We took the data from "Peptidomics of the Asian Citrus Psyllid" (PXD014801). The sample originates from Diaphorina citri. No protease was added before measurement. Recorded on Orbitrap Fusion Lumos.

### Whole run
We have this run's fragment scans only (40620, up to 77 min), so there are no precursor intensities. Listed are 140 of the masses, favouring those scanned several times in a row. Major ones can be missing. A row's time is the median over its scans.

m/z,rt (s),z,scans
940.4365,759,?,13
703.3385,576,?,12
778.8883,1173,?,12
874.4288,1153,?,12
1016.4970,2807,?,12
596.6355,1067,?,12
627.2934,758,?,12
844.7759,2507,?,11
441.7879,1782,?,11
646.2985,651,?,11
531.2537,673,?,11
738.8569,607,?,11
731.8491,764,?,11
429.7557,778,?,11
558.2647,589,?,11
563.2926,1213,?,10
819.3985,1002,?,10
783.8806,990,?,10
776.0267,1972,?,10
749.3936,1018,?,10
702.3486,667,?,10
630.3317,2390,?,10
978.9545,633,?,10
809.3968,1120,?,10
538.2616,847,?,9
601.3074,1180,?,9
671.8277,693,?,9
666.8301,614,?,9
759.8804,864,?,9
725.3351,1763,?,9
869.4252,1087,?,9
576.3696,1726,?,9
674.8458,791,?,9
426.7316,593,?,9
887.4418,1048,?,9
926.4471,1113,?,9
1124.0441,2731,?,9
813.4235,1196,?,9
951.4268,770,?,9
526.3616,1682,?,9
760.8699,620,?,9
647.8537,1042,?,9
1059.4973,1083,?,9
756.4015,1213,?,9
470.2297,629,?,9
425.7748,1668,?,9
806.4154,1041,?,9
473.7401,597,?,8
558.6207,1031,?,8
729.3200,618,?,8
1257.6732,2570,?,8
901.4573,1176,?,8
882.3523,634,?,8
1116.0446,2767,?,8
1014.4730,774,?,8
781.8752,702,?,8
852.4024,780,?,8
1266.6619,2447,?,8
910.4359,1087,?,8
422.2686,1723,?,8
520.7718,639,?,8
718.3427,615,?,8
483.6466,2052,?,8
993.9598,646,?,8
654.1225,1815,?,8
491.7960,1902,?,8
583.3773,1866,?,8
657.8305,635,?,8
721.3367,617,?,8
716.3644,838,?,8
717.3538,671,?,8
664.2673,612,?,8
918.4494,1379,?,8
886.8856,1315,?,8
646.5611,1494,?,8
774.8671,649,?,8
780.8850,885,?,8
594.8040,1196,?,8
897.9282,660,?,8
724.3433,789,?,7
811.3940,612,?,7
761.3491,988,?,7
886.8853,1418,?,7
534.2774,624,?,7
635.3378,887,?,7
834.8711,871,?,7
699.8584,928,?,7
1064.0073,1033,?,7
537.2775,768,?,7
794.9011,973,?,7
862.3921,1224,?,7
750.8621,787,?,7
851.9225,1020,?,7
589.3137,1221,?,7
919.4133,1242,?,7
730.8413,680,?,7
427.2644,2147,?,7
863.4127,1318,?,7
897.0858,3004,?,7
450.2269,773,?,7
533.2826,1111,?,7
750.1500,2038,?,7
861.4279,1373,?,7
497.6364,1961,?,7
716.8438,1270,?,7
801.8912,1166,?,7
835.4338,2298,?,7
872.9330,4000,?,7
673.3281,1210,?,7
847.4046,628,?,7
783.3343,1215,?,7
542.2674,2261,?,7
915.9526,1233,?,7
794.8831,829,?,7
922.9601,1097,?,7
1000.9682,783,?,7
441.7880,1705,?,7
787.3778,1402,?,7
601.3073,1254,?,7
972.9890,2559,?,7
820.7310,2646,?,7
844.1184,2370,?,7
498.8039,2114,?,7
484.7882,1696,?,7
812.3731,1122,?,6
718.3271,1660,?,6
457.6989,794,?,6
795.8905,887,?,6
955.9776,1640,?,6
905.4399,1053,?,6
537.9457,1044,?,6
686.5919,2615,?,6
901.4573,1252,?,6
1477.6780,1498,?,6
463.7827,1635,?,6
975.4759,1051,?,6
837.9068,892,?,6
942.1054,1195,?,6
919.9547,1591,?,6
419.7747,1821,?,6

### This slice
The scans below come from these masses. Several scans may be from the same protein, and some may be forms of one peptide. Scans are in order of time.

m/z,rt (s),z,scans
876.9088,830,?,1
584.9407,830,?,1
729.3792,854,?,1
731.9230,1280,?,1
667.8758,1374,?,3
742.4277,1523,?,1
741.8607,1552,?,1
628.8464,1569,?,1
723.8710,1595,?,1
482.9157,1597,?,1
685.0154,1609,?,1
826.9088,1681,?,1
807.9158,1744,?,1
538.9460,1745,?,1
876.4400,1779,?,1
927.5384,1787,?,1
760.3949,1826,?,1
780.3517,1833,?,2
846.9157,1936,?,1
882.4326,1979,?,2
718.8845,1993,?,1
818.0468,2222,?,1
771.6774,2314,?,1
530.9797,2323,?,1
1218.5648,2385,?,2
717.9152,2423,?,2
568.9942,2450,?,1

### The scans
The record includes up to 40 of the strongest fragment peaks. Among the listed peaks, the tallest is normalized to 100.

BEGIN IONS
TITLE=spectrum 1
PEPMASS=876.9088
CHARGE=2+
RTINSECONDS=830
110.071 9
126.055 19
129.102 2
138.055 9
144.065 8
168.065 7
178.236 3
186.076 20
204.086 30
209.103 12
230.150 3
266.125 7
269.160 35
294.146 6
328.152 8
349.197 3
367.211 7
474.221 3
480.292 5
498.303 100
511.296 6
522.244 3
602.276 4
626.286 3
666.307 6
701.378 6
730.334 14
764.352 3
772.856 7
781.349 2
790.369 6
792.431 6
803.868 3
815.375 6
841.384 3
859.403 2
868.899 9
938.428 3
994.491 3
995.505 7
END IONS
Leading candidate: AHHQQQAHHQQQFQ
Reliability: very high
From: Multiple coagulation factor deficiency protein 2 homolog (LOC103511356, A0A1S3D4L1)
Annotated peaks: 110.07 immonium H, 209.10 b_2+, 294.15 y_2+, 328.15 b_3-H2O+, 474.22 b_4+, 602.28 b_5+, 666.31 b_11++, 730.33 b_6+, 772.86 y_12++, 803.87 b_13++, 815.38 y_6+, 841.38 y_13++, 938.43 b_8+

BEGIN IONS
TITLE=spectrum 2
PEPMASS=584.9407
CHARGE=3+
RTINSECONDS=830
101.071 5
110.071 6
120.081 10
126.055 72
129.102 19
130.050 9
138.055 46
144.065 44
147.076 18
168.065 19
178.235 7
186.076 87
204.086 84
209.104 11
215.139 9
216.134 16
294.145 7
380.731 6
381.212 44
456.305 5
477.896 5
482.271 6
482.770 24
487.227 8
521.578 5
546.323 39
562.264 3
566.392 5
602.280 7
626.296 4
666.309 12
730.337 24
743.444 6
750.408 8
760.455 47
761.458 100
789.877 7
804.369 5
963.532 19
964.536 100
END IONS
The same neutral mass as scan 1, at another charge and at about the same time. The peaks in common include scan 1's b_2+, b_5+, b_6+, b_11++ and y_2+.
Leading candidate: AHHQQQAHHQQQFQ
Reliability: high
From: Multiple coagulation factor deficiency protein 2 homolog (LOC103511356, A0A1S3D4L1)
Annotated peaks: 101.07 immonium Q, 110.07 immonium H, 120.08 immonium F, 130.05 y_1-NH3+, 147.08 y_1+, 209.10 b_2+, 294.15 y_2+, 602.28 b_5+, 666.31 b_11++, 730.34 b_6+

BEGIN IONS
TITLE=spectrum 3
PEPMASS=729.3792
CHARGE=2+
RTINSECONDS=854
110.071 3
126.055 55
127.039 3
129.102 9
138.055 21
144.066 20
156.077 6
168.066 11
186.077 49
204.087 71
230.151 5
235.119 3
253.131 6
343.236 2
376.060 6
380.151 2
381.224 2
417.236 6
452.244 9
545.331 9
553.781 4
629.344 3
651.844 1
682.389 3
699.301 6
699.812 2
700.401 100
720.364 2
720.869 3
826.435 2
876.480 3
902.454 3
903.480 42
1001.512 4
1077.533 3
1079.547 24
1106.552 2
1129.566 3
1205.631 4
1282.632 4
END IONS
Leading candidate: AEKQVYSRDKPH
Reliability: high
From: Purine nucleoside phosphorylase (LOC103510023, A0A3Q0IZV9)
Annotated peaks: 110.07 immonium H, 156.08 y_1+, 235.12 y_2-H2O+, 253.13 y_2+, 381.22 y_3+, 629.34 y_10++, 651.84 b_11++, 720.36 parent-H2O++, 720.87 parent-NH3++, 902.45 y_7+, 1001.51 y_8+, 1077.53 b_9+, 1129.57 y_9+, 1205.63 b_10+

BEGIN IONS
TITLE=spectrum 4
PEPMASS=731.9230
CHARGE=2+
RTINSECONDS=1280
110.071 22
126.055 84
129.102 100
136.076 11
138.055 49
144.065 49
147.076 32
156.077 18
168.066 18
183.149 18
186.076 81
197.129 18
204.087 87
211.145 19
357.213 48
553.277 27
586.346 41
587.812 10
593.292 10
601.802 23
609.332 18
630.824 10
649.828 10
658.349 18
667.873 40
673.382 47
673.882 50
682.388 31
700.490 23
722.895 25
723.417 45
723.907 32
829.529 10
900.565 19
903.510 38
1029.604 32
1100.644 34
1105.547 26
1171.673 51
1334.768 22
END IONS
Leading candidate: KYAAEAEKRGLKV
Reliability: very high
From: Chemosensory protein 4 (CSP4, A0A7T3R153)
Annotated peaks: 136.08 immonium Y, 586.35 y_11++, 609.33 b_11++, 667.87 y_12++, 673.38 b_12++, 673.88 b_12++ 13C, 700.49 y_6+, 723.42 parent-NH3++, 829.53 y_7+, 900.57 y_8+, 1029.60 y_9+, 1100.64 y_10+, 1171.67 y_11+, 1334.77 y_12+

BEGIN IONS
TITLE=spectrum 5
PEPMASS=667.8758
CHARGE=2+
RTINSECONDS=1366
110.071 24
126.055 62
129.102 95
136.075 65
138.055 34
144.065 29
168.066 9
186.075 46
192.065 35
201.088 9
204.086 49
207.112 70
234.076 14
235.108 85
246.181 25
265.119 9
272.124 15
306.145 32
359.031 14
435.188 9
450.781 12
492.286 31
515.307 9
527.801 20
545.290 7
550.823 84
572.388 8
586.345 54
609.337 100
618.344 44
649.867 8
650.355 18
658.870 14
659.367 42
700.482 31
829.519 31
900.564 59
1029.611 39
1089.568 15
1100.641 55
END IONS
Against scan 4, this peptide measures about 128.09 Da lighter. Recurring here: that scan's y_6+, y_7+, y_8+, y_9+, y_10+ and y_11++. Shifted by that mass, divided by the ion's charge: that scan's b_11++ to 545.29 (b_10++ here), b_12++ to 609.34 (b_11++ here).
Leading candidate: YAAEAEKRGLKV
Reliability: very high
From: Chemosensory protein 4 (CSP4, A0A7T3R153)
Annotated peaks: 136.08 immonium Y, 201.09 internal AE, 207.11 a_2+, 235.11 b_2+, 246.18 y_2+, 272.12 internal AAE, 306.15 b_3+, 435.19 b_4+, 450.78 y_8++, 515.31 y_9++, 545.29 b_10++, 550.82 y_10++, 572.39 y_5+, 586.35 y_11++, 609.34 b_11++, 658.87 parent-H2O++, 659.37 parent-NH3++, 700.48 y_6+, 829.52 y_7+, 900.56 y_8+, 1029.61 y_9+, 1089.57 b_10+, 1100.64 y_10+

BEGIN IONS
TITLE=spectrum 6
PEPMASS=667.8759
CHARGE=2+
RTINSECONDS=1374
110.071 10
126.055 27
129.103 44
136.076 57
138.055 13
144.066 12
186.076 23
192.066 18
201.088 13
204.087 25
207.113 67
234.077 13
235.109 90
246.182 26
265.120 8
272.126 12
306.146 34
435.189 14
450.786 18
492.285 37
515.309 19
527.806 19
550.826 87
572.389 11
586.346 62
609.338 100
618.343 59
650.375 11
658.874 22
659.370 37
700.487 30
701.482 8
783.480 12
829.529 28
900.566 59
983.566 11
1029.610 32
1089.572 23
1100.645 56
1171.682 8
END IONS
Same precursor as scan 5 and at about the same time. Recurring here: scan 5's y_7+, y_8+, y_8++, y_9+, y_9++, y_10+, y_10++ and y_11++.
Leading candidate: YAAEAEKRGLKV
Reliability: very high
From: Chemosensory protein 4 (CSP4, A0A7T3R153)
Annotated peaks: 136.08 immonium Y, 201.09 internal AE, 207.11 a_2+, 235.11 b_2+, 246.18 y_2+, 272.13 internal AAE, 306.15 b_3+, 435.19 b_4+, 450.79 y_8++, 515.31 y_9++, 550.83 y_10++, 572.39 y_5+, 586.35 y_11++, 609.34 b_11++, 658.87 parent-H2O++, 659.37 parent-NH3++, 700.49 y_6+, 829.53 y_7+, 900.57 y_8+, 1029.61 y_9+, 1089.57 b_10+, 1100.65 y_10+, 1171.68 y_11+

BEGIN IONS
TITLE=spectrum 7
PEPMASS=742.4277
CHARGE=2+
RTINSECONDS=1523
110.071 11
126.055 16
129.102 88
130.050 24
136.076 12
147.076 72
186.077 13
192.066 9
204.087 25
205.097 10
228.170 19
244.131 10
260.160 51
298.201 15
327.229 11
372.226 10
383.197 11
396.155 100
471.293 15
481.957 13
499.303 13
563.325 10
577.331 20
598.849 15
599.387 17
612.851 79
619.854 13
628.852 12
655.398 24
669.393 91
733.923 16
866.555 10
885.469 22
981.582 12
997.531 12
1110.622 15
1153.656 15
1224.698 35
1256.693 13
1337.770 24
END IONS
Leading candidate: VKKDKPGLDTAALQ
Reliability: very high
From: Succinate dehydrogenase [ubiquinone] iron-sulfur subunit, mitochondrial (LOC103507414, A0A1S4E9C4)
Annotated peaks: 130.05 y_1-NH3+, 147.08 y_1+, 228.17 b_2+, 244.13 internal KD, 260.16 y_2+, 372.23 internal KKD, 471.29 b_4+, 577.33 b_11++, 599.39 b_5+, 612.85 b_12++, 628.85 y_12++, 669.39 b_13++, 866.56 b_8+, 885.47 y_9+, 981.58 b_9+, 1153.66 b_11+, 1224.70 b_12+, 1256.69 y_12+, 1337.77 b_13+

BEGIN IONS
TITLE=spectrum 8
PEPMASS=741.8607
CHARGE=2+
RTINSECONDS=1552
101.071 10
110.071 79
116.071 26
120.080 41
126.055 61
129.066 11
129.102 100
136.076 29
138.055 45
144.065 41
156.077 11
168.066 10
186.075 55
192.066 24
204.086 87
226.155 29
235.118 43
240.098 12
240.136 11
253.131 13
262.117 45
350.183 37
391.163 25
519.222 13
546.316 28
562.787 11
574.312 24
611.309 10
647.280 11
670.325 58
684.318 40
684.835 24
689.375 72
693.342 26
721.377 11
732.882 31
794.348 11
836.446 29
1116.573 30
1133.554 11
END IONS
Leading candidate: FNEQQFPKNPHP
Reliability: very high
From: Uncharacterized protein LOC103509593 (LOC103509593, A0A1S4EC48)
Annotated peaks: 101.07 immonium Q, 110.07 immonium H, 116.07 y_1+, 120.08 immonium F, 235.12 y_2-H2O+, 253.13 y_2+, 262.12 b_2+, 350.18 y_3+, 391.16 b_3+, 519.22 b_4+, 574.31 internal PKNPH, 611.31 y_10++, 647.28 b_5+, 689.38 y_6+, 794.35 b_6+, 836.45 y_7+, 1133.55 b_9+

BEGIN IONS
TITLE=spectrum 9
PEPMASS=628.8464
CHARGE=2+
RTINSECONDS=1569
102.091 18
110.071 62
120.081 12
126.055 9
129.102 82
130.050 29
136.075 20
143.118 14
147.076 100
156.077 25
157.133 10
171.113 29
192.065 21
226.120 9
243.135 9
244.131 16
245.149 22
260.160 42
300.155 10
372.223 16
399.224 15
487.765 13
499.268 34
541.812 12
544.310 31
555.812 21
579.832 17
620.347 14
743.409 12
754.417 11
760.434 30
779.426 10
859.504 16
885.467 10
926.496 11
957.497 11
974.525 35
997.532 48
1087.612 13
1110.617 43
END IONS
Relative to scan 7, this peptide measures about 227.16 Da lighter. Shared peaks include scan 7's y_1+, y_2+ and y_9+. Moved by the same mass: that scan's b_4+ to 244.13 (b_2+ here), b_5+ to 372.22 (b_3+ here), b_9+ to 754.42 (b_7+ here), b_11+ to 926.50 (b_9+ here), b_12+ to 997.53 (b_10+ here).
Leading candidate: KDKPGLDTAALQ
Reliability: very high
From: Succinate dehydrogenase [ubiquinone] iron-sulfur subunit, mitochondrial (LOC103507414, A0A1S4E9C4)
Annotated peaks: 130.05 y_1-NH3+, 143.12 internal GL-CO, 147.08 y_1+, 171.11 internal GL, 226.12 b_2-H2O+, 243.14 y_2-NH3+, 244.13 b_2+, 260.16 y_2+, 372.22 b_3+, 499.27 b_10++, 555.81 b_11++, 754.42 b_7+, 885.47 y_9+, 926.50 b_9+, 997.53 b_10+, 1110.62 b_11+

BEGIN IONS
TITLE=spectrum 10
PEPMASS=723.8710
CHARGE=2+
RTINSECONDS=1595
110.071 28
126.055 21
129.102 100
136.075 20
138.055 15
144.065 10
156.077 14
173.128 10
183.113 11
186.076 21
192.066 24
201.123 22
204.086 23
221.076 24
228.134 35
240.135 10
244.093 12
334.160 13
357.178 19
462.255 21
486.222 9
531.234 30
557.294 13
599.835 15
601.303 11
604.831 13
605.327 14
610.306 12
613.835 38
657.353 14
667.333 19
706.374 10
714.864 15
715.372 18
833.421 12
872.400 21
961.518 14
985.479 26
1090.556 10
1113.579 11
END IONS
Leading candidate: LNEEKEELKLSD
Reliability: very high
From: Uncharacterized protein LOC103508667 (LOC103508667, A0A1S3D051)
Annotated peaks: 173.13 internal LS-CO, 183.11 internal LS-H2O, 201.12 internal LS, 221.08 y_2+, 228.13 b_2+, 244.09 internal NE, 334.16 y_3+, 357.18 b_3+, 462.26 y_4+, 486.22 b_4+, 557.29 b_9++, 601.30 y_10-H2O++, 604.83 b_10-H2O++, 605.33 b_10-NH3++, 610.31 y_10++, 613.84 b_10++, 657.35 b_11++, 667.33 y_11++, 714.86 parent-H2O++, 715.37 parent-H2O++ 13C, 833.42 y_7+, 872.40 b_7+, 961.52 y_8+, 985.48 b_8+, 1090.56 y_9+, 1113.58 b_9+

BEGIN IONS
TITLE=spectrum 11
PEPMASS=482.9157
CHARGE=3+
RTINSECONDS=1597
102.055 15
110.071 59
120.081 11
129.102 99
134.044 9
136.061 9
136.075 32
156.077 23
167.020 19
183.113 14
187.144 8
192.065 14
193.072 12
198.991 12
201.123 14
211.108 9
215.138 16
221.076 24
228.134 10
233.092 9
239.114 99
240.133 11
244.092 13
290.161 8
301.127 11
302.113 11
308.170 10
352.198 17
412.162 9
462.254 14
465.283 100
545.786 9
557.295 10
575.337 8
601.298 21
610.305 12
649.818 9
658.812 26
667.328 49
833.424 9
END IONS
Same neutral mass as scan 10, in a different charge state and at about the same time. Recurring here: scan 10's b_2+, b_9++, y_2+, y_4+, y_7+, y_10++ and y_11++.
Leading candidate: LNEEKEELKLSD
Reliability: very high
From: Uncharacterized protein LOC103508667 (LOC103508667, A0A1S3D051)
Annotated peaks: 102.06 immonium E, 134.04 y_1+, 211.11 b_2-NH3+, 221.08 y_2+, 228.13 b_2+, 462.25 y_4+, 545.79 y_9++, 557.30 b_9++, 575.34 y_5+, 601.30 y_10-H2O++, 610.31 y_10++, 658.81 y_11-NH3++, 667.33 y_11++, 833.42 y_7+

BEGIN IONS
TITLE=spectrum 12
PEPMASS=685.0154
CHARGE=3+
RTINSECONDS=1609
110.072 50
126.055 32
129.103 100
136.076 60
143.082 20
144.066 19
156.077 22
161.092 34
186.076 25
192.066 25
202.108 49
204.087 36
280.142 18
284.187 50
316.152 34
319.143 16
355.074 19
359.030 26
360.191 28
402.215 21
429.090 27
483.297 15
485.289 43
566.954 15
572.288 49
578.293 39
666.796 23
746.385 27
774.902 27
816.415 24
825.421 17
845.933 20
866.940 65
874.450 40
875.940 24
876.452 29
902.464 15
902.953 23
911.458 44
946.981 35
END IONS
Leading candidate: DAVHKARLDLDEQGTTAAAA
Reliability: high
From: LOW QUALITY PROTEIN: serine protease inhibitor 88Ea-like (LOC103508342, A0A3Q0IR78)
Annotated peaks: 110.07 immonium H, 143.08 y_2-H2O+, 161.09 y_2+, 746.39 b_13++, 774.90 b_14++, 816.42 b_15-H2O++, 825.42 b_15++, 866.94 b_16-H2O++, 875.94 b_16++, 902.46 b_17-H2O++, 902.95 b_17-NH3++, 911.46 b_17++, 946.98 b_18++

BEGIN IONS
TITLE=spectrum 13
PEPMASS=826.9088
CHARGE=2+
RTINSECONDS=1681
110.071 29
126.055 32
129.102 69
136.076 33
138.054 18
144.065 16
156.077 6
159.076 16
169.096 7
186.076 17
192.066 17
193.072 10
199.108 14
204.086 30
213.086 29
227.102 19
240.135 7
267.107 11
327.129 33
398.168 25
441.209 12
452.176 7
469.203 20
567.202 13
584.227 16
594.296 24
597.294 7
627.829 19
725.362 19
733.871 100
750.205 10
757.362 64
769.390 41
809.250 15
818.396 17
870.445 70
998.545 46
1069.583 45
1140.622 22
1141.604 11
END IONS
Leading candidate: DAPDNAAKLYANRYA
Reliability: very high
From: Uncharacterized protein LOC103518490 (LOC103518490, A0A3Q0JG74)
Annotated peaks: 136.08 immonium Y, 159.08 a_2+, 169.10 internal AP, 213.09 internal PD, 327.13 internal PDN, 398.17 internal APDN, 469.20 internal PDNAA, 567.20 b_6-NH3+, 584.23 b_6+, 594.30 y_5+, 597.29 internal PDNAAK, 627.83 y_11++, 725.36 y_13-NH3++, 733.87 y_13++, 757.36 y_6+, 769.39 y_14++, 818.40 parent-NH3++, 870.45 y_7+, 998.55 y_8+, 1069.58 y_9+, 1140.62 y_10+

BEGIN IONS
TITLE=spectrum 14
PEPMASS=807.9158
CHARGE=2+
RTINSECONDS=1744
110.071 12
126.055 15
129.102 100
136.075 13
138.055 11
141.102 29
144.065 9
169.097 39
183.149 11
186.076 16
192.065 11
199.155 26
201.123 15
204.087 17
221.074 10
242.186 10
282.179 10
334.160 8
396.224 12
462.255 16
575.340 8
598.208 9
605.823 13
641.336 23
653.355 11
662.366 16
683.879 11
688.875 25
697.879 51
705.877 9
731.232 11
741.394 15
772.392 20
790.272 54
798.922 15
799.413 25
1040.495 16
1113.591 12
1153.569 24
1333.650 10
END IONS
Compared with scan 10, the neutral mass is about 168.09 Da heavier. Shared peaks include that scan's y_2+, y_3+ and y_4+. Shifted by that mass, divided by the ion's charge: scan 10's b_2+ to 396.22 (b_4+ here), b_7+ to 1040.50 (b_9+ here), b_8+ to 1153.57 (b_10+ here), b_9++ to 641.34 (b_11++ here), b_10++ to 697.88 (b_12++ here).
Leading candidate: APLNEEKEELKLSD
Reliability: very high
From: Uncharacterized protein LOC103508667 (LOC103508667, A0A1S3D051)
Annotated peaks: 141.10 a_2+, 169.10 b_2+, 201.12 internal LS, 221.07 y_2+, 242.19 internal LK, 282.18 b_3+, 334.16 y_3+, 396.22 b_4+, 462.26 y_4+, 575.34 y_5+, 641.34 b_11++, 688.88 b_12-H2O++, 697.88 b_12++, 741.39 b_13++, 772.39 y_13++, 1040.50 b_9+, 1153.57 b_10+, 1333.65 y_11+

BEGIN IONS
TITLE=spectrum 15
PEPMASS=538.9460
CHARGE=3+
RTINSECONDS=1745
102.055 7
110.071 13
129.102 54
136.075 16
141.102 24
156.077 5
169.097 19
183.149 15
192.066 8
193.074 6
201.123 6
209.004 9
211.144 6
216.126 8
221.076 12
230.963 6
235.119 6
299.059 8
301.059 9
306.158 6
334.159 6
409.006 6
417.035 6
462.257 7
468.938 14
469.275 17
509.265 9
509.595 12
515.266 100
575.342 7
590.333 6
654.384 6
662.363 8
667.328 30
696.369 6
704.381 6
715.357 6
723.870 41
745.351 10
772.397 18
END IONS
Same neutral mass as scan 14, at another charge and at about the same time. The peaks in common include scan 14's b_2+, y_2+, y_3+, y_4+, y_5+ and y_13++.
Leading candidate: APLNEEKEELKLSD
Reliability: very high
From: Uncharacterized protein LOC103508667 (LOC103508667, A0A1S3D051)
Annotated peaks: 102.06 immonium E, 141.10 a_2+, 169.10 b_2+, 221.08 y_2+, 334.16 y_3+, 462.26 y_4+, 515.27 y_13+++, 575.34 y_5+, 667.33 y_11++, 704.38 y_6+, 715.36 y_12-NH3++, 723.87 y_12++, 772.40 y_13++

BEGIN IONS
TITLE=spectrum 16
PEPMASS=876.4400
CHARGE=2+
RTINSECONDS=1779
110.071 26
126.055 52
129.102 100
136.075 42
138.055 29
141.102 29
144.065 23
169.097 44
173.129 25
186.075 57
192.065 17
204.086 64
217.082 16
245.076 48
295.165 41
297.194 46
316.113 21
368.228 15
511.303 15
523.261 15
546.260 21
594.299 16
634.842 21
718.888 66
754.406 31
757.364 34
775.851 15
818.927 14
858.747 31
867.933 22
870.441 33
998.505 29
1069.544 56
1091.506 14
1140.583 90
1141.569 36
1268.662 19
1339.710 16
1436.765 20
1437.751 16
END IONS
Leading candidate: DEAPAKAAQLYANRYA
Reliability: very high
From: Uncharacterized protein LOC103518490 (LOC103518490, A0A3Q0JG74)
Annotated peaks: 136.08 immonium Y, 141.10 internal AP-CO, 169.10 internal AP, 217.08 a_2+, 245.08 b_2+, 297.19 internal PAK, 316.11 b_3+, 368.23 internal APAK, 523.26 y_4+, 594.30 y_5+, 634.84 y_11++, 718.89 y_13++, 754.41 y_14++, 757.36 y_6+, 818.93 y_15++, 867.93 parent-NH3++, 870.44 y_7+, 998.51 y_8+, 1069.54 y_9+, 1140.58 y_10+, 1268.66 y_11+, 1339.71 y_12+, 1436.77 y_13+

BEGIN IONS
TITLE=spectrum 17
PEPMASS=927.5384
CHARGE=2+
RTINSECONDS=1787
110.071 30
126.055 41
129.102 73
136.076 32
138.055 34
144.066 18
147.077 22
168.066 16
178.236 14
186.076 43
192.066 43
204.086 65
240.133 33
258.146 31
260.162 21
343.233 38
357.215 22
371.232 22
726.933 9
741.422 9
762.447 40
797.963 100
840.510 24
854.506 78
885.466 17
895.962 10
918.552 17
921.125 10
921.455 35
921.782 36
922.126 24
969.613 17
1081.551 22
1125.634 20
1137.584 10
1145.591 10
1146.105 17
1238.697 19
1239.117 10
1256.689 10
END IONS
Against scan 7, this peptide measures about 370.22 Da heavier. The peaks in common include that scan's y_1+, y_2+, y_9+ and y_12+. Shifted by that mass, divided by the ion's charge: that scan's b_5+ to 969.61 (b_9+ here), b_11++ to 762.45 (b_15++ here), b_12++ to 797.96 (b_16++ here), b_13++ to 854.51 (b_17++ here).
Leading candidate: LSGLVKKDKPGLDTAALQ
Reliability: high
From: Succinate dehydrogenase [ubiquinone] iron-sulfur subunit, mitochondrial (LOC103507414, A0A1S4E9C4)
Annotated peaks: 147.08 y_1+, 240.13 b_3-H2O+, 258.15 b_3+, 260.16 y_2+, 343.23 a_4+, 357.22 internal SGLV, 371.23 b_4+, 726.93 b_14++, 762.45 b_15++, 797.96 b_16++, 854.51 b_17++, 885.47 y_9+, 969.61 b_9+, 1256.69 y_12+

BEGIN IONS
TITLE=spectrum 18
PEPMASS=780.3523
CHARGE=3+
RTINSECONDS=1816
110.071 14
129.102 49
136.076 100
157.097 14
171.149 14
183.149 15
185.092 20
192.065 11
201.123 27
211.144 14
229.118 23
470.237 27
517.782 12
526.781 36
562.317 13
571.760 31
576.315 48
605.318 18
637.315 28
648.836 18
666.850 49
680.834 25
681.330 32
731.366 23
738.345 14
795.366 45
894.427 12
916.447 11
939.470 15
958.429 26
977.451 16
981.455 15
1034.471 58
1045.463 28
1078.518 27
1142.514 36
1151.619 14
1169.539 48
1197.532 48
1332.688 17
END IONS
Leading candidate: VWRDGAYEGYPSYGSSERLM[Oxidation]
Reliability: high
From: Uncharacterized protein LOC103523241 (LOC103523241, A0A1S3DSU7)
Annotated peaks: 136.08 immonium Y, 571.76 y_10++, 731.37 y_7-CH4SO+, 738.35 y_6+, 795.37 y_7+, 894.43 y_8-CH4SO+, 958.43 y_8+, 977.45 b_8+, 1034.47 b_9+, 1045.46 y_9+, 1078.52 y_10-CH4SO+, 1142.51 y_10+, 1169.54 a_10+, 1197.53 b_10+

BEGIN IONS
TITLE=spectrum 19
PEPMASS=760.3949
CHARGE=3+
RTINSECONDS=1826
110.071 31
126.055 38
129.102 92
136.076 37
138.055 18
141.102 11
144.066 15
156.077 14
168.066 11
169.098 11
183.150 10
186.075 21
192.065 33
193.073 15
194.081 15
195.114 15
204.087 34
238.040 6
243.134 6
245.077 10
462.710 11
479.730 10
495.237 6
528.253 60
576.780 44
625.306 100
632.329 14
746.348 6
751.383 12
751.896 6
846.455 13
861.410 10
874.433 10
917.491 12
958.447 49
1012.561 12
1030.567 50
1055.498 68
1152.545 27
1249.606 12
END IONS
Leading candidate: IAKLYQGAGGAPPPPGGDAGKDEL
Reliability: high
From: LOW QUALITY PROTEIN: endoplasmic reticulum chaperone BiP-like (LOC103513817, A0A1S3D8X3)
Annotated peaks: 136.08 immonium Y, 141.10 internal AP-CO, 169.10 internal AP, 195.11 internal PP, 243.13 y_2-H2O+, 245.08 internal DE, 479.73 y_10++, 528.25 y_11++, 576.78 y_12++, 625.31 y_13++, 632.33 y_6+, 958.45 y_10+, 1012.56 b_11-H2O+, 1030.57 b_11+, 1055.50 y_11+, 1152.55 y_12+, 1249.61 y_13+

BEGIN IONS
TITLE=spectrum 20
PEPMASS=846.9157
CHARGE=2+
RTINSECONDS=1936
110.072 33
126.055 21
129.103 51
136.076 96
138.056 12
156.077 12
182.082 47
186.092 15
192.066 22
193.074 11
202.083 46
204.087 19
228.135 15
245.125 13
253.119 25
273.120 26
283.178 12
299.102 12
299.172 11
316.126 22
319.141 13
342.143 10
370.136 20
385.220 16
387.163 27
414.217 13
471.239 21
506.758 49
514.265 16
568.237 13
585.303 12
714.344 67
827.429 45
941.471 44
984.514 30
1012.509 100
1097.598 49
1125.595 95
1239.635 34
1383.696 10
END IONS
Leading candidate: RLDEAEINAINSGGAY
Reliability: very high
From: Uncharacterized protein LOC113468189 (LOC113468189, A0A3Q0IWZ0)
Annotated peaks: 136.08 immonium Y, 182.08 y_1+, 202.08 internal NS, 228.14 internal IN, 253.12 y_2+, 273.12 internal SGGA, 299.17 internal INA, 316.13 internal NSGG, 385.22 b_3+, 471.24 b_8++, 506.76 b_9++, 514.27 b_4+, 568.24 y_6+, 585.30 b_5+, 714.34 b_6+, 827.43 b_7+, 941.47 b_8+, 984.51 a_9+, 1012.51 b_9+, 1097.60 a_10+, 1125.60 b_10+, 1239.64 b_11+, 1383.70 b_13+

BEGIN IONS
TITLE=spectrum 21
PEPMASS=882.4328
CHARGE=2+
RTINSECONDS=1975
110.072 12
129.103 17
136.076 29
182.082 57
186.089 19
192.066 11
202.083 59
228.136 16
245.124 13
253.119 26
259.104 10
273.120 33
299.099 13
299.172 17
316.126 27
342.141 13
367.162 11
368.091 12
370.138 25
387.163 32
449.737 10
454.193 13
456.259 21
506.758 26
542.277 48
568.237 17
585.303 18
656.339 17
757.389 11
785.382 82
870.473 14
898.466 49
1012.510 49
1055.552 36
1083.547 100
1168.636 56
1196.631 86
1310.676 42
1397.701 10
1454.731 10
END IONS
Relative to scan 20, this peptide measures about 71.03 Da heavier. Shared peaks include that scan's y_1+, y_2+ and y_6+. Shifted by that mass: that scan's b_3+ to 456.26 (b_4+ here), b_4+ to 585.30 (b_5+ here), b_5+ to 656.34 (b_6+ here), b_6+ to 785.38 (b_7+ here), b_7+ to 898.47 (b_8+ here).
Leading candidate: ARLDEAEINAINSGGAY
Reliability: very high
From: Uncharacterized protein LOC113468189 (LOC113468189, A0A3Q0IWZ0)
Annotated peaks: 136.08 immonium Y, 182.08 y_1+, 186.09 internal NA, 202.08 internal NS, 228.14 internal IN, 253.12 y_2+, 259.10 internal NSG, 273.12 internal SGGA, 299.17 internal INA, 316.13 internal NSGG, 367.16 y_4+, 449.74 b_8++, 454.19 y_5+, 456.26 b_4+, 506.76 b_9++, 542.28 b_10++, 568.24 y_6+, 585.30 b_5+, 656.34 b_6+, 757.39 a_7+, 785.38 b_7+, 870.47 a_8+, 898.47 b_8+, 1012.51 b_9+, 1055.55 a_10+, 1083.55 b_10+, 1168.64 a_11+, 1196.63 b_11+, 1310.68 b_12+, 1397.70 b_13+, 1454.73 b_14+

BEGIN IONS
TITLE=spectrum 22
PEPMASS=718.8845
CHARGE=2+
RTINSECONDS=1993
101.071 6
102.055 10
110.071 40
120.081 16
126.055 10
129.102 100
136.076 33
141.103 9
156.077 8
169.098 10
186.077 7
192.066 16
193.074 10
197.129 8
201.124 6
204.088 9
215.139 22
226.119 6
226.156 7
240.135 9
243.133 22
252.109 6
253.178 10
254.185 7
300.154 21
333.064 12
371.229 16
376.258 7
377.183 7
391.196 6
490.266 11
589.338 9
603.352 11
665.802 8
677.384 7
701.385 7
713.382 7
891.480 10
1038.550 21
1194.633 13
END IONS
Leading candidate: LEGVFDVDSVKKT
Reliability: high
From: Uncharacterized protein LOC103510457 isoform X1 (LOC103510457, A0A1S4ECX3)
Annotated peaks: 102.06 y_1-H2O+, 120.08 immonium F, 215.14 a_2+, 243.13 b_2+, 300.15 b_3+, 376.26 y_3+, 677.38 y_6+, 891.48 y_8+, 1038.55 y_9+, 1194.63 y_11+

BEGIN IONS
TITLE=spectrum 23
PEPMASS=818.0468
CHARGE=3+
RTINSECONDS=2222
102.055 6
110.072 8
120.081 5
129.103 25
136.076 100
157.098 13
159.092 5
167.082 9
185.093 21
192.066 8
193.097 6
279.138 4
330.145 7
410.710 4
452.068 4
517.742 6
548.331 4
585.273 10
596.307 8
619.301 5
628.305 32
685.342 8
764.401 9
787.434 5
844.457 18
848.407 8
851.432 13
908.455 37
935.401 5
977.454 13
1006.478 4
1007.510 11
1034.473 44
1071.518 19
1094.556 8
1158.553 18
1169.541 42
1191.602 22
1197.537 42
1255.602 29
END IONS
Relative to scan 18, this peptide measures about 113.08 Da heavier. Recurring here: that scan's b_8+, b_9+ and b_10+. Moved by the same mass: that scan's y_6+ to 851.43 (y_7+ here), y_7+ to 908.46 (y_8+ here), y_8+ to 1071.52 (y_9+ here), y_9+ to 1158.55 (y_10+ here), y_10+ to 1255.60 (y_11+ here).
Leading candidate: VWRDGAYEGYPSYGSSERLM[Oxidation]I
Reliability: very high
From: Uncharacterized protein LOC103523241 (LOC103523241, A0A1S3DSU7)
Annotated peaks: 102.06 immonium E, 136.08 immonium Y, 157.10 internal PS-CO, 159.09 immonium W, 167.08 internal PS-H2O, 185.09 internal PS, 279.14 y_2+, 517.74 b_9++, 596.31 y_11-CH4SO++, 619.30 y_11-H2O++, 628.31 y_11++, 685.34 b_6+, 764.40 y_6+, 787.43 y_7-CH4SO+, 844.46 y_8-CH4SO+, 848.41 b_7+, 851.43 y_7+, 908.46 y_8+, 977.45 b_8+, 1006.48 a_9+, 1034.47 b_9+, 1071.52 y_9+, 1094.56 y_10-CH4SO+, 1158.55 y_10+, 1169.54 a_10+, 1191.60 y_11-CH4SO+, 1197.54 b_10+, 1255.60 y_11+

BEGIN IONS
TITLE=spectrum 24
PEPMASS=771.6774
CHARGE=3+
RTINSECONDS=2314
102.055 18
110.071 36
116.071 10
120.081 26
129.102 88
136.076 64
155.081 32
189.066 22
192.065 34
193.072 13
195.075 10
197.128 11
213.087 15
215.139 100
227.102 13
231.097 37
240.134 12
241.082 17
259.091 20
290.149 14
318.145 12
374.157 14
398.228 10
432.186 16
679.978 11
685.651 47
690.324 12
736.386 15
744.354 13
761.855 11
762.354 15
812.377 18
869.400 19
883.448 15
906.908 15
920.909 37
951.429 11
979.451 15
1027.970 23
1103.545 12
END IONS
Leading candidate: no peptide assigned

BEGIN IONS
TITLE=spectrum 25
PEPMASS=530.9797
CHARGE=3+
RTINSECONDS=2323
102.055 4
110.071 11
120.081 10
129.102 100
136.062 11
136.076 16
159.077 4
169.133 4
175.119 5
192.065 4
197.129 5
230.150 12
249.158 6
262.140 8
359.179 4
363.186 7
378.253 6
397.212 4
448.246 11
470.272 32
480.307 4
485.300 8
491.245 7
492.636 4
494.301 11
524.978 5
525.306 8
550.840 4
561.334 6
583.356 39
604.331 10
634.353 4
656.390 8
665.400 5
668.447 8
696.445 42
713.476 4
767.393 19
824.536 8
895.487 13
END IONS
Leading candidate: RVVDLIKYIQTKD
Reliability: very high
From: Glyceraldehyde-3-phosphate dehydrogenase (LOC103516640, A0A1S4EKC4)
Annotated peaks: 120.08 b_2-NH3++, 136.08 immonium Y, 230.15 internal TK, 262.14 y_2+, 363.19 y_3+, 448.25 y_7++, 470.27 b_4+, 485.30 b_8-H2O++, 491.25 y_4+, 494.30 b_8++, 524.98 parent-H2O+++, 525.31 parent-NH3+++, 550.84 b_9++, 561.33 y_9++, 583.36 b_5+, 604.33 y_5+, 656.39 b_11-H2O++, 665.40 b_11++, 668.45 a_6+, 696.45 b_6+, 767.39 y_6+, 824.54 b_7+, 895.49 y_7+

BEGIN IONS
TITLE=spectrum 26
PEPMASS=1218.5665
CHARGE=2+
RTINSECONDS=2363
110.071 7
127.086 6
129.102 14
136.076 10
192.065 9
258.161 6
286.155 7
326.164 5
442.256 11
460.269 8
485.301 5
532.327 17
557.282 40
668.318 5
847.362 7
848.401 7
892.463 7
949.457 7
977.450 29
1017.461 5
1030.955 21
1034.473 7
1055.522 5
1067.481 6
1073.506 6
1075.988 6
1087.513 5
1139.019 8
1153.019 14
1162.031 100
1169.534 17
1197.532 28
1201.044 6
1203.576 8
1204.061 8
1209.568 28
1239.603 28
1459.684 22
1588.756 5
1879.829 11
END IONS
Compared with scan 23, the neutral mass is about 16.00 Da lighter. The peaks in common include scan 23's b_7+, b_8+, b_9+ and b_10+. Shifted by that mass: that scan's y_8+ to 892.46, y_9+ to 1055.52, y_11+ to 1239.60.
Leading candidate: VWRDGAYEGYPSYGSSERLMI
Reliability: very high
From: Uncharacterized protein LOC103523241 (LOC103523241, A0A1S3DSU7)
Annotated peaks: 136.08 immonium Y, 258.16 a_2+, 286.16 b_2+, 442.26 b_3+, 532.33 y_4+, 557.28 b_4+, 668.32 b_6-NH3+, 848.40 b_7+, 892.46 y_8+, 949.46 a_8+, 977.45 b_8+, 1030.96 b_18++, 1034.47 b_9+, 1055.52 y_9+, 1067.48 y_19-NH3++, 1075.99 y_19++, 1087.51 b_19++, 1153.02 b_20++, 1169.53 a_10+, 1197.53 b_10+, 1209.57 parent-H2O++, 1239.60 y_11+, 1459.68 y_13+, 1588.76 y_14+, 1879.83 y_17+

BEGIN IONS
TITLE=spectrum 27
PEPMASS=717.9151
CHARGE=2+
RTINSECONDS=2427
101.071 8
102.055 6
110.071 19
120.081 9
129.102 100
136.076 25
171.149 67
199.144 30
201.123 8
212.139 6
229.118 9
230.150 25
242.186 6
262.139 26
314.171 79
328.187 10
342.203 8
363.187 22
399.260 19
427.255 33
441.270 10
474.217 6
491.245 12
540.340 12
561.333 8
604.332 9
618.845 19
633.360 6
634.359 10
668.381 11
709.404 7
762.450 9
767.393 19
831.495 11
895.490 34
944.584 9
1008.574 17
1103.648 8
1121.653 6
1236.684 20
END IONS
Compared with scan 25, the neutral mass is about 156.10 Da lighter. Shared peaks include scan 25's y_2+, y_3+, y_4+, y_5+, y_6+, y_7+ and y_9++. Moved by the same mass: scan 25's b_4+ to 314.17 (b_3+ here), b_5+ to 427.26 (b_4+ here), b_6+ to 540.34 (b_5+ here).
Leading candidate: VVDLIKYIQTKD
Reliability: very high
From: Glyceraldehyde-3-phosphate dehydrogenase (LOC103516640, A0A1S4EKC4)
Annotated peaks: 101.07 immonium Q, 136.08 immonium Y, 171.15 a_2+, 199.14 b_2+, 201.12 internal DL-CO, 212.14 internal TK-H2O, 229.12 internal DL, 230.15 internal TK, 242.19 internal IK, 262.14 y_2+, 314.17 b_3+, 328.19 internal VDL, 342.20 internal DLI, 363.19 y_3+, 399.26 a_4+, 427.26 b_4+, 441.27 internal VDLI, 474.22 y_4-NH3+, 491.25 y_4+, 540.34 b_5+, 561.33 y_9++, 604.33 y_5+, 618.85 y_10++, 668.38 y_11++, 709.40 parent-NH3++, 767.39 y_6+, 831.50 b_7+, 895.49 y_7+, 944.58 b_8+, 1008.57 y_8+, 1103.65 y_9-H2O+, 1121.65 y_9+, 1236.68 y_10+

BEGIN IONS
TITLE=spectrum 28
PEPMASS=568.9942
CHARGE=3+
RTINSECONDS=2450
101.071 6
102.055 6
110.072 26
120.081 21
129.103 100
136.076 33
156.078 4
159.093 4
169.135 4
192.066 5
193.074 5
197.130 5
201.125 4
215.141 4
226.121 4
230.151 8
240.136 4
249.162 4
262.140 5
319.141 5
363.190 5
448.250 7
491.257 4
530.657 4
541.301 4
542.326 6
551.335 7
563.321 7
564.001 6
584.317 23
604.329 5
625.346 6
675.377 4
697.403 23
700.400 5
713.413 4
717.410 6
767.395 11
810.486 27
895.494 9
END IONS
Relative to scan 25, the neutral mass is about 114.04 Da heavier. Shared peaks include that scan's y_2+, y_3+, y_5+, y_6+, y_7+ and y_7++. Moved by the same mass: that scan's b_4+ to 584.32 (b_5+ here), b_5+ to 697.40 (b_6+ here), b_6+ to 810.49 (b_7+ here).
Leading candidate: NRVVDLIKYIQTKD
Reliability: very high
From: Glyceraldehyde-3-phosphate dehydrogenase (LOC103516640, A0A1S4EKC4)
Annotated peaks: 101.07 immonium Q, 136.08 immonium Y, 262.14 y_2+, 363.19 y_3+, 448.25 y_7++, 542.33 b_9-H2O++, 563.32 parent-NH3+++, 584.32 b_5+, 604.33 y_5+, 697.40 b_6+, 713.41 b_12-H2O++, 767.40 y_6+, 810.49 b_7+, 895.49 y_7+

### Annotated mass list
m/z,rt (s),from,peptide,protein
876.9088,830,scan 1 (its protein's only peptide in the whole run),AHHQQQAHHQQQFQ,Multiple coagulation factor deficiency protein 2 homolog (A0A1S3D4L1) (rests on one peptide)
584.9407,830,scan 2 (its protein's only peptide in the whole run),AHHQQQAHHQQQFQ,Multiple coagulation factor deficiency protein 2 homolog (A0A1S3D4L1) (rests on one peptide)
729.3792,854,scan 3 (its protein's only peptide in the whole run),AEKQVYSRDKPH,Purine nucleoside phosphorylase (A0A3Q0IZV9) (rests on one peptide)
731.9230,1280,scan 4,KYAAEAEKRGLKV,CSP4
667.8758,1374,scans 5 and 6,YAAEAEKRGLKV,CSP4
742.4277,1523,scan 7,VKKDKPGLDTAALQ,"Succinate dehydrogenase [ubiquinone] iron-sulfur subunit, mitochondrial (A0A1S4E9C4)"
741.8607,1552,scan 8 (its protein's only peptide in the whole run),FNEQQFPKNPHP,Uncharacterized protein LOC103509593 (A0A1S4EC48) (rests on one peptide)
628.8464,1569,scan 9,KDKPGLDTAALQ,"Succinate dehydrogenase [ubiquinone] iron-sulfur subunit, mitochondrial (A0A1S4E9C4)"
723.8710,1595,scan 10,LNEEKEELKLSD,Uncharacterized protein LOC103508667 (A0A1S3D051)
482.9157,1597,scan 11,LNEEKEELKLSD,Uncharacterized protein LOC103508667 (A0A1S3D051)
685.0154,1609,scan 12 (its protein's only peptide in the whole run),DAVHKARLDLDEQGTTAAAA,LOW QUALITY PROTEIN: serine protease inhibitor 88Ea-like (A0A3Q0IR78) (rests on one peptide)
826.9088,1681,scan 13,DAPDNAAKLYANRYA,Uncharacterized protein LOC103518490 (A0A3Q0JG74)
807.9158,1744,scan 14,APLNEEKEELKLSD,Uncharacterized protein LOC103508667 (A0A1S3D051)
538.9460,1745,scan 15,APLNEEKEELKLSD,Uncharacterized protein LOC103508667 (A0A1S3D051)
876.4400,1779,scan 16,DEAPAKAAQLYANRYA,Uncharacterized protein LOC103518490 (A0A3Q0JG74)
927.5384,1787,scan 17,LSGLVKKDKPGLDTAALQ,"Succinate dehydrogenase [ubiquinone] iron-sulfur subunit, mitochondrial (A0A1S4E9C4)"
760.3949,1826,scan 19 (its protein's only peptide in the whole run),IAKLYQGAGGAPPPPGGDAGKDEL,LOW QUALITY PROTEIN: endoplasmic reticulum chaperone BiP-like (A0A1S3D8X3) (rests on one peptide)
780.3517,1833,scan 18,VWRDGAYEGYPSYGSSERLM[Oxidation],Uncharacterized protein LOC103523241 (A0A1S3DSU7)
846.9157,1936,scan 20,RLDEAEINAINSGGAY,Uncharacterized protein LOC113468189 (A0A3Q0IWZ0)
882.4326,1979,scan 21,ARLDEAEINAINSGGAY,Uncharacterized protein LOC113468189 (A0A3Q0IWZ0)
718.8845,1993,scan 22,LEGVFDVDSVKKT,Uncharacterized protein LOC103510457 isoform X1 (A0A1S4ECX3)
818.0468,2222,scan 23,VWRDGAYEGYPSYGSSERLM[Oxidation]I,Uncharacterized protein LOC103523241 (A0A1S3DSU7)
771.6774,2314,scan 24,not assigned,-
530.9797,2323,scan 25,RVVDLIKYIQTKD,Glyceraldehyde-3-phosphate dehydrogenase (A0A1S4EKC4)
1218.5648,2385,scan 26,VWRDGAYEGYPSYGSSERLMI,Uncharacterized protein LOC103523241 (A0A1S3DSU7)
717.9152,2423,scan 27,VVDLIKYIQTKD,Glyceraldehyde-3-phosphate dehydrogenase (A0A1S4EKC4)
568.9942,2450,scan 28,NRVVDLIKYIQTKD,Glyceraldehyde-3-phosphate dehydrogenase (A0A1S4EKC4)

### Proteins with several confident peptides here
- Scans 4, 5 and 6: 2 peptides of Chemosensory protein 4 (CSP4, A0A7T3R153). These scans cover residues 141-153 of its 153 residues.
- Scans 7, 9 and 17: 3 peptides of Succinate dehydrogenase [ubiquinone] iron-sulfur subunit, mitochondrial (LOC103507414, A0A1S4E9C4). These scans cover residues 198-215 of its 215 residues.
- Scans 10, 11, 14 and 15: 2 peptides of Uncharacterized protein LOC103508667 (LOC103508667, A0A1S3D051). These scans cover residues 45-58 of its 136 residues.
- Scans 13 and 16: 2 peptides of Uncharacterized protein LOC103518490 (LOC103518490, A0A3Q0JG74). These scans cover residues 479-493 and 577-592 of its 874 residues.
- Scans 18, 23 and 26: 2 peptides of Uncharacterized protein LOC103523241 (LOC103523241, A0A1S3DSU7). These scans cover residues 149-169 of its 336 residues.
- Scans 20 and 21: 2 peptides of Uncharacterized protein LOC113468189 (LOC113468189, A0A3Q0IWZ0). These scans cover residues 63-79 of its 79 residues.
- Scans 25, 27 and 28: 3 peptides of Glyceraldehyde-3-phosphate dehydrogenase (LOC103516640, A0A1S4EKC4). These scans cover residues 319-332 of its 332 residues.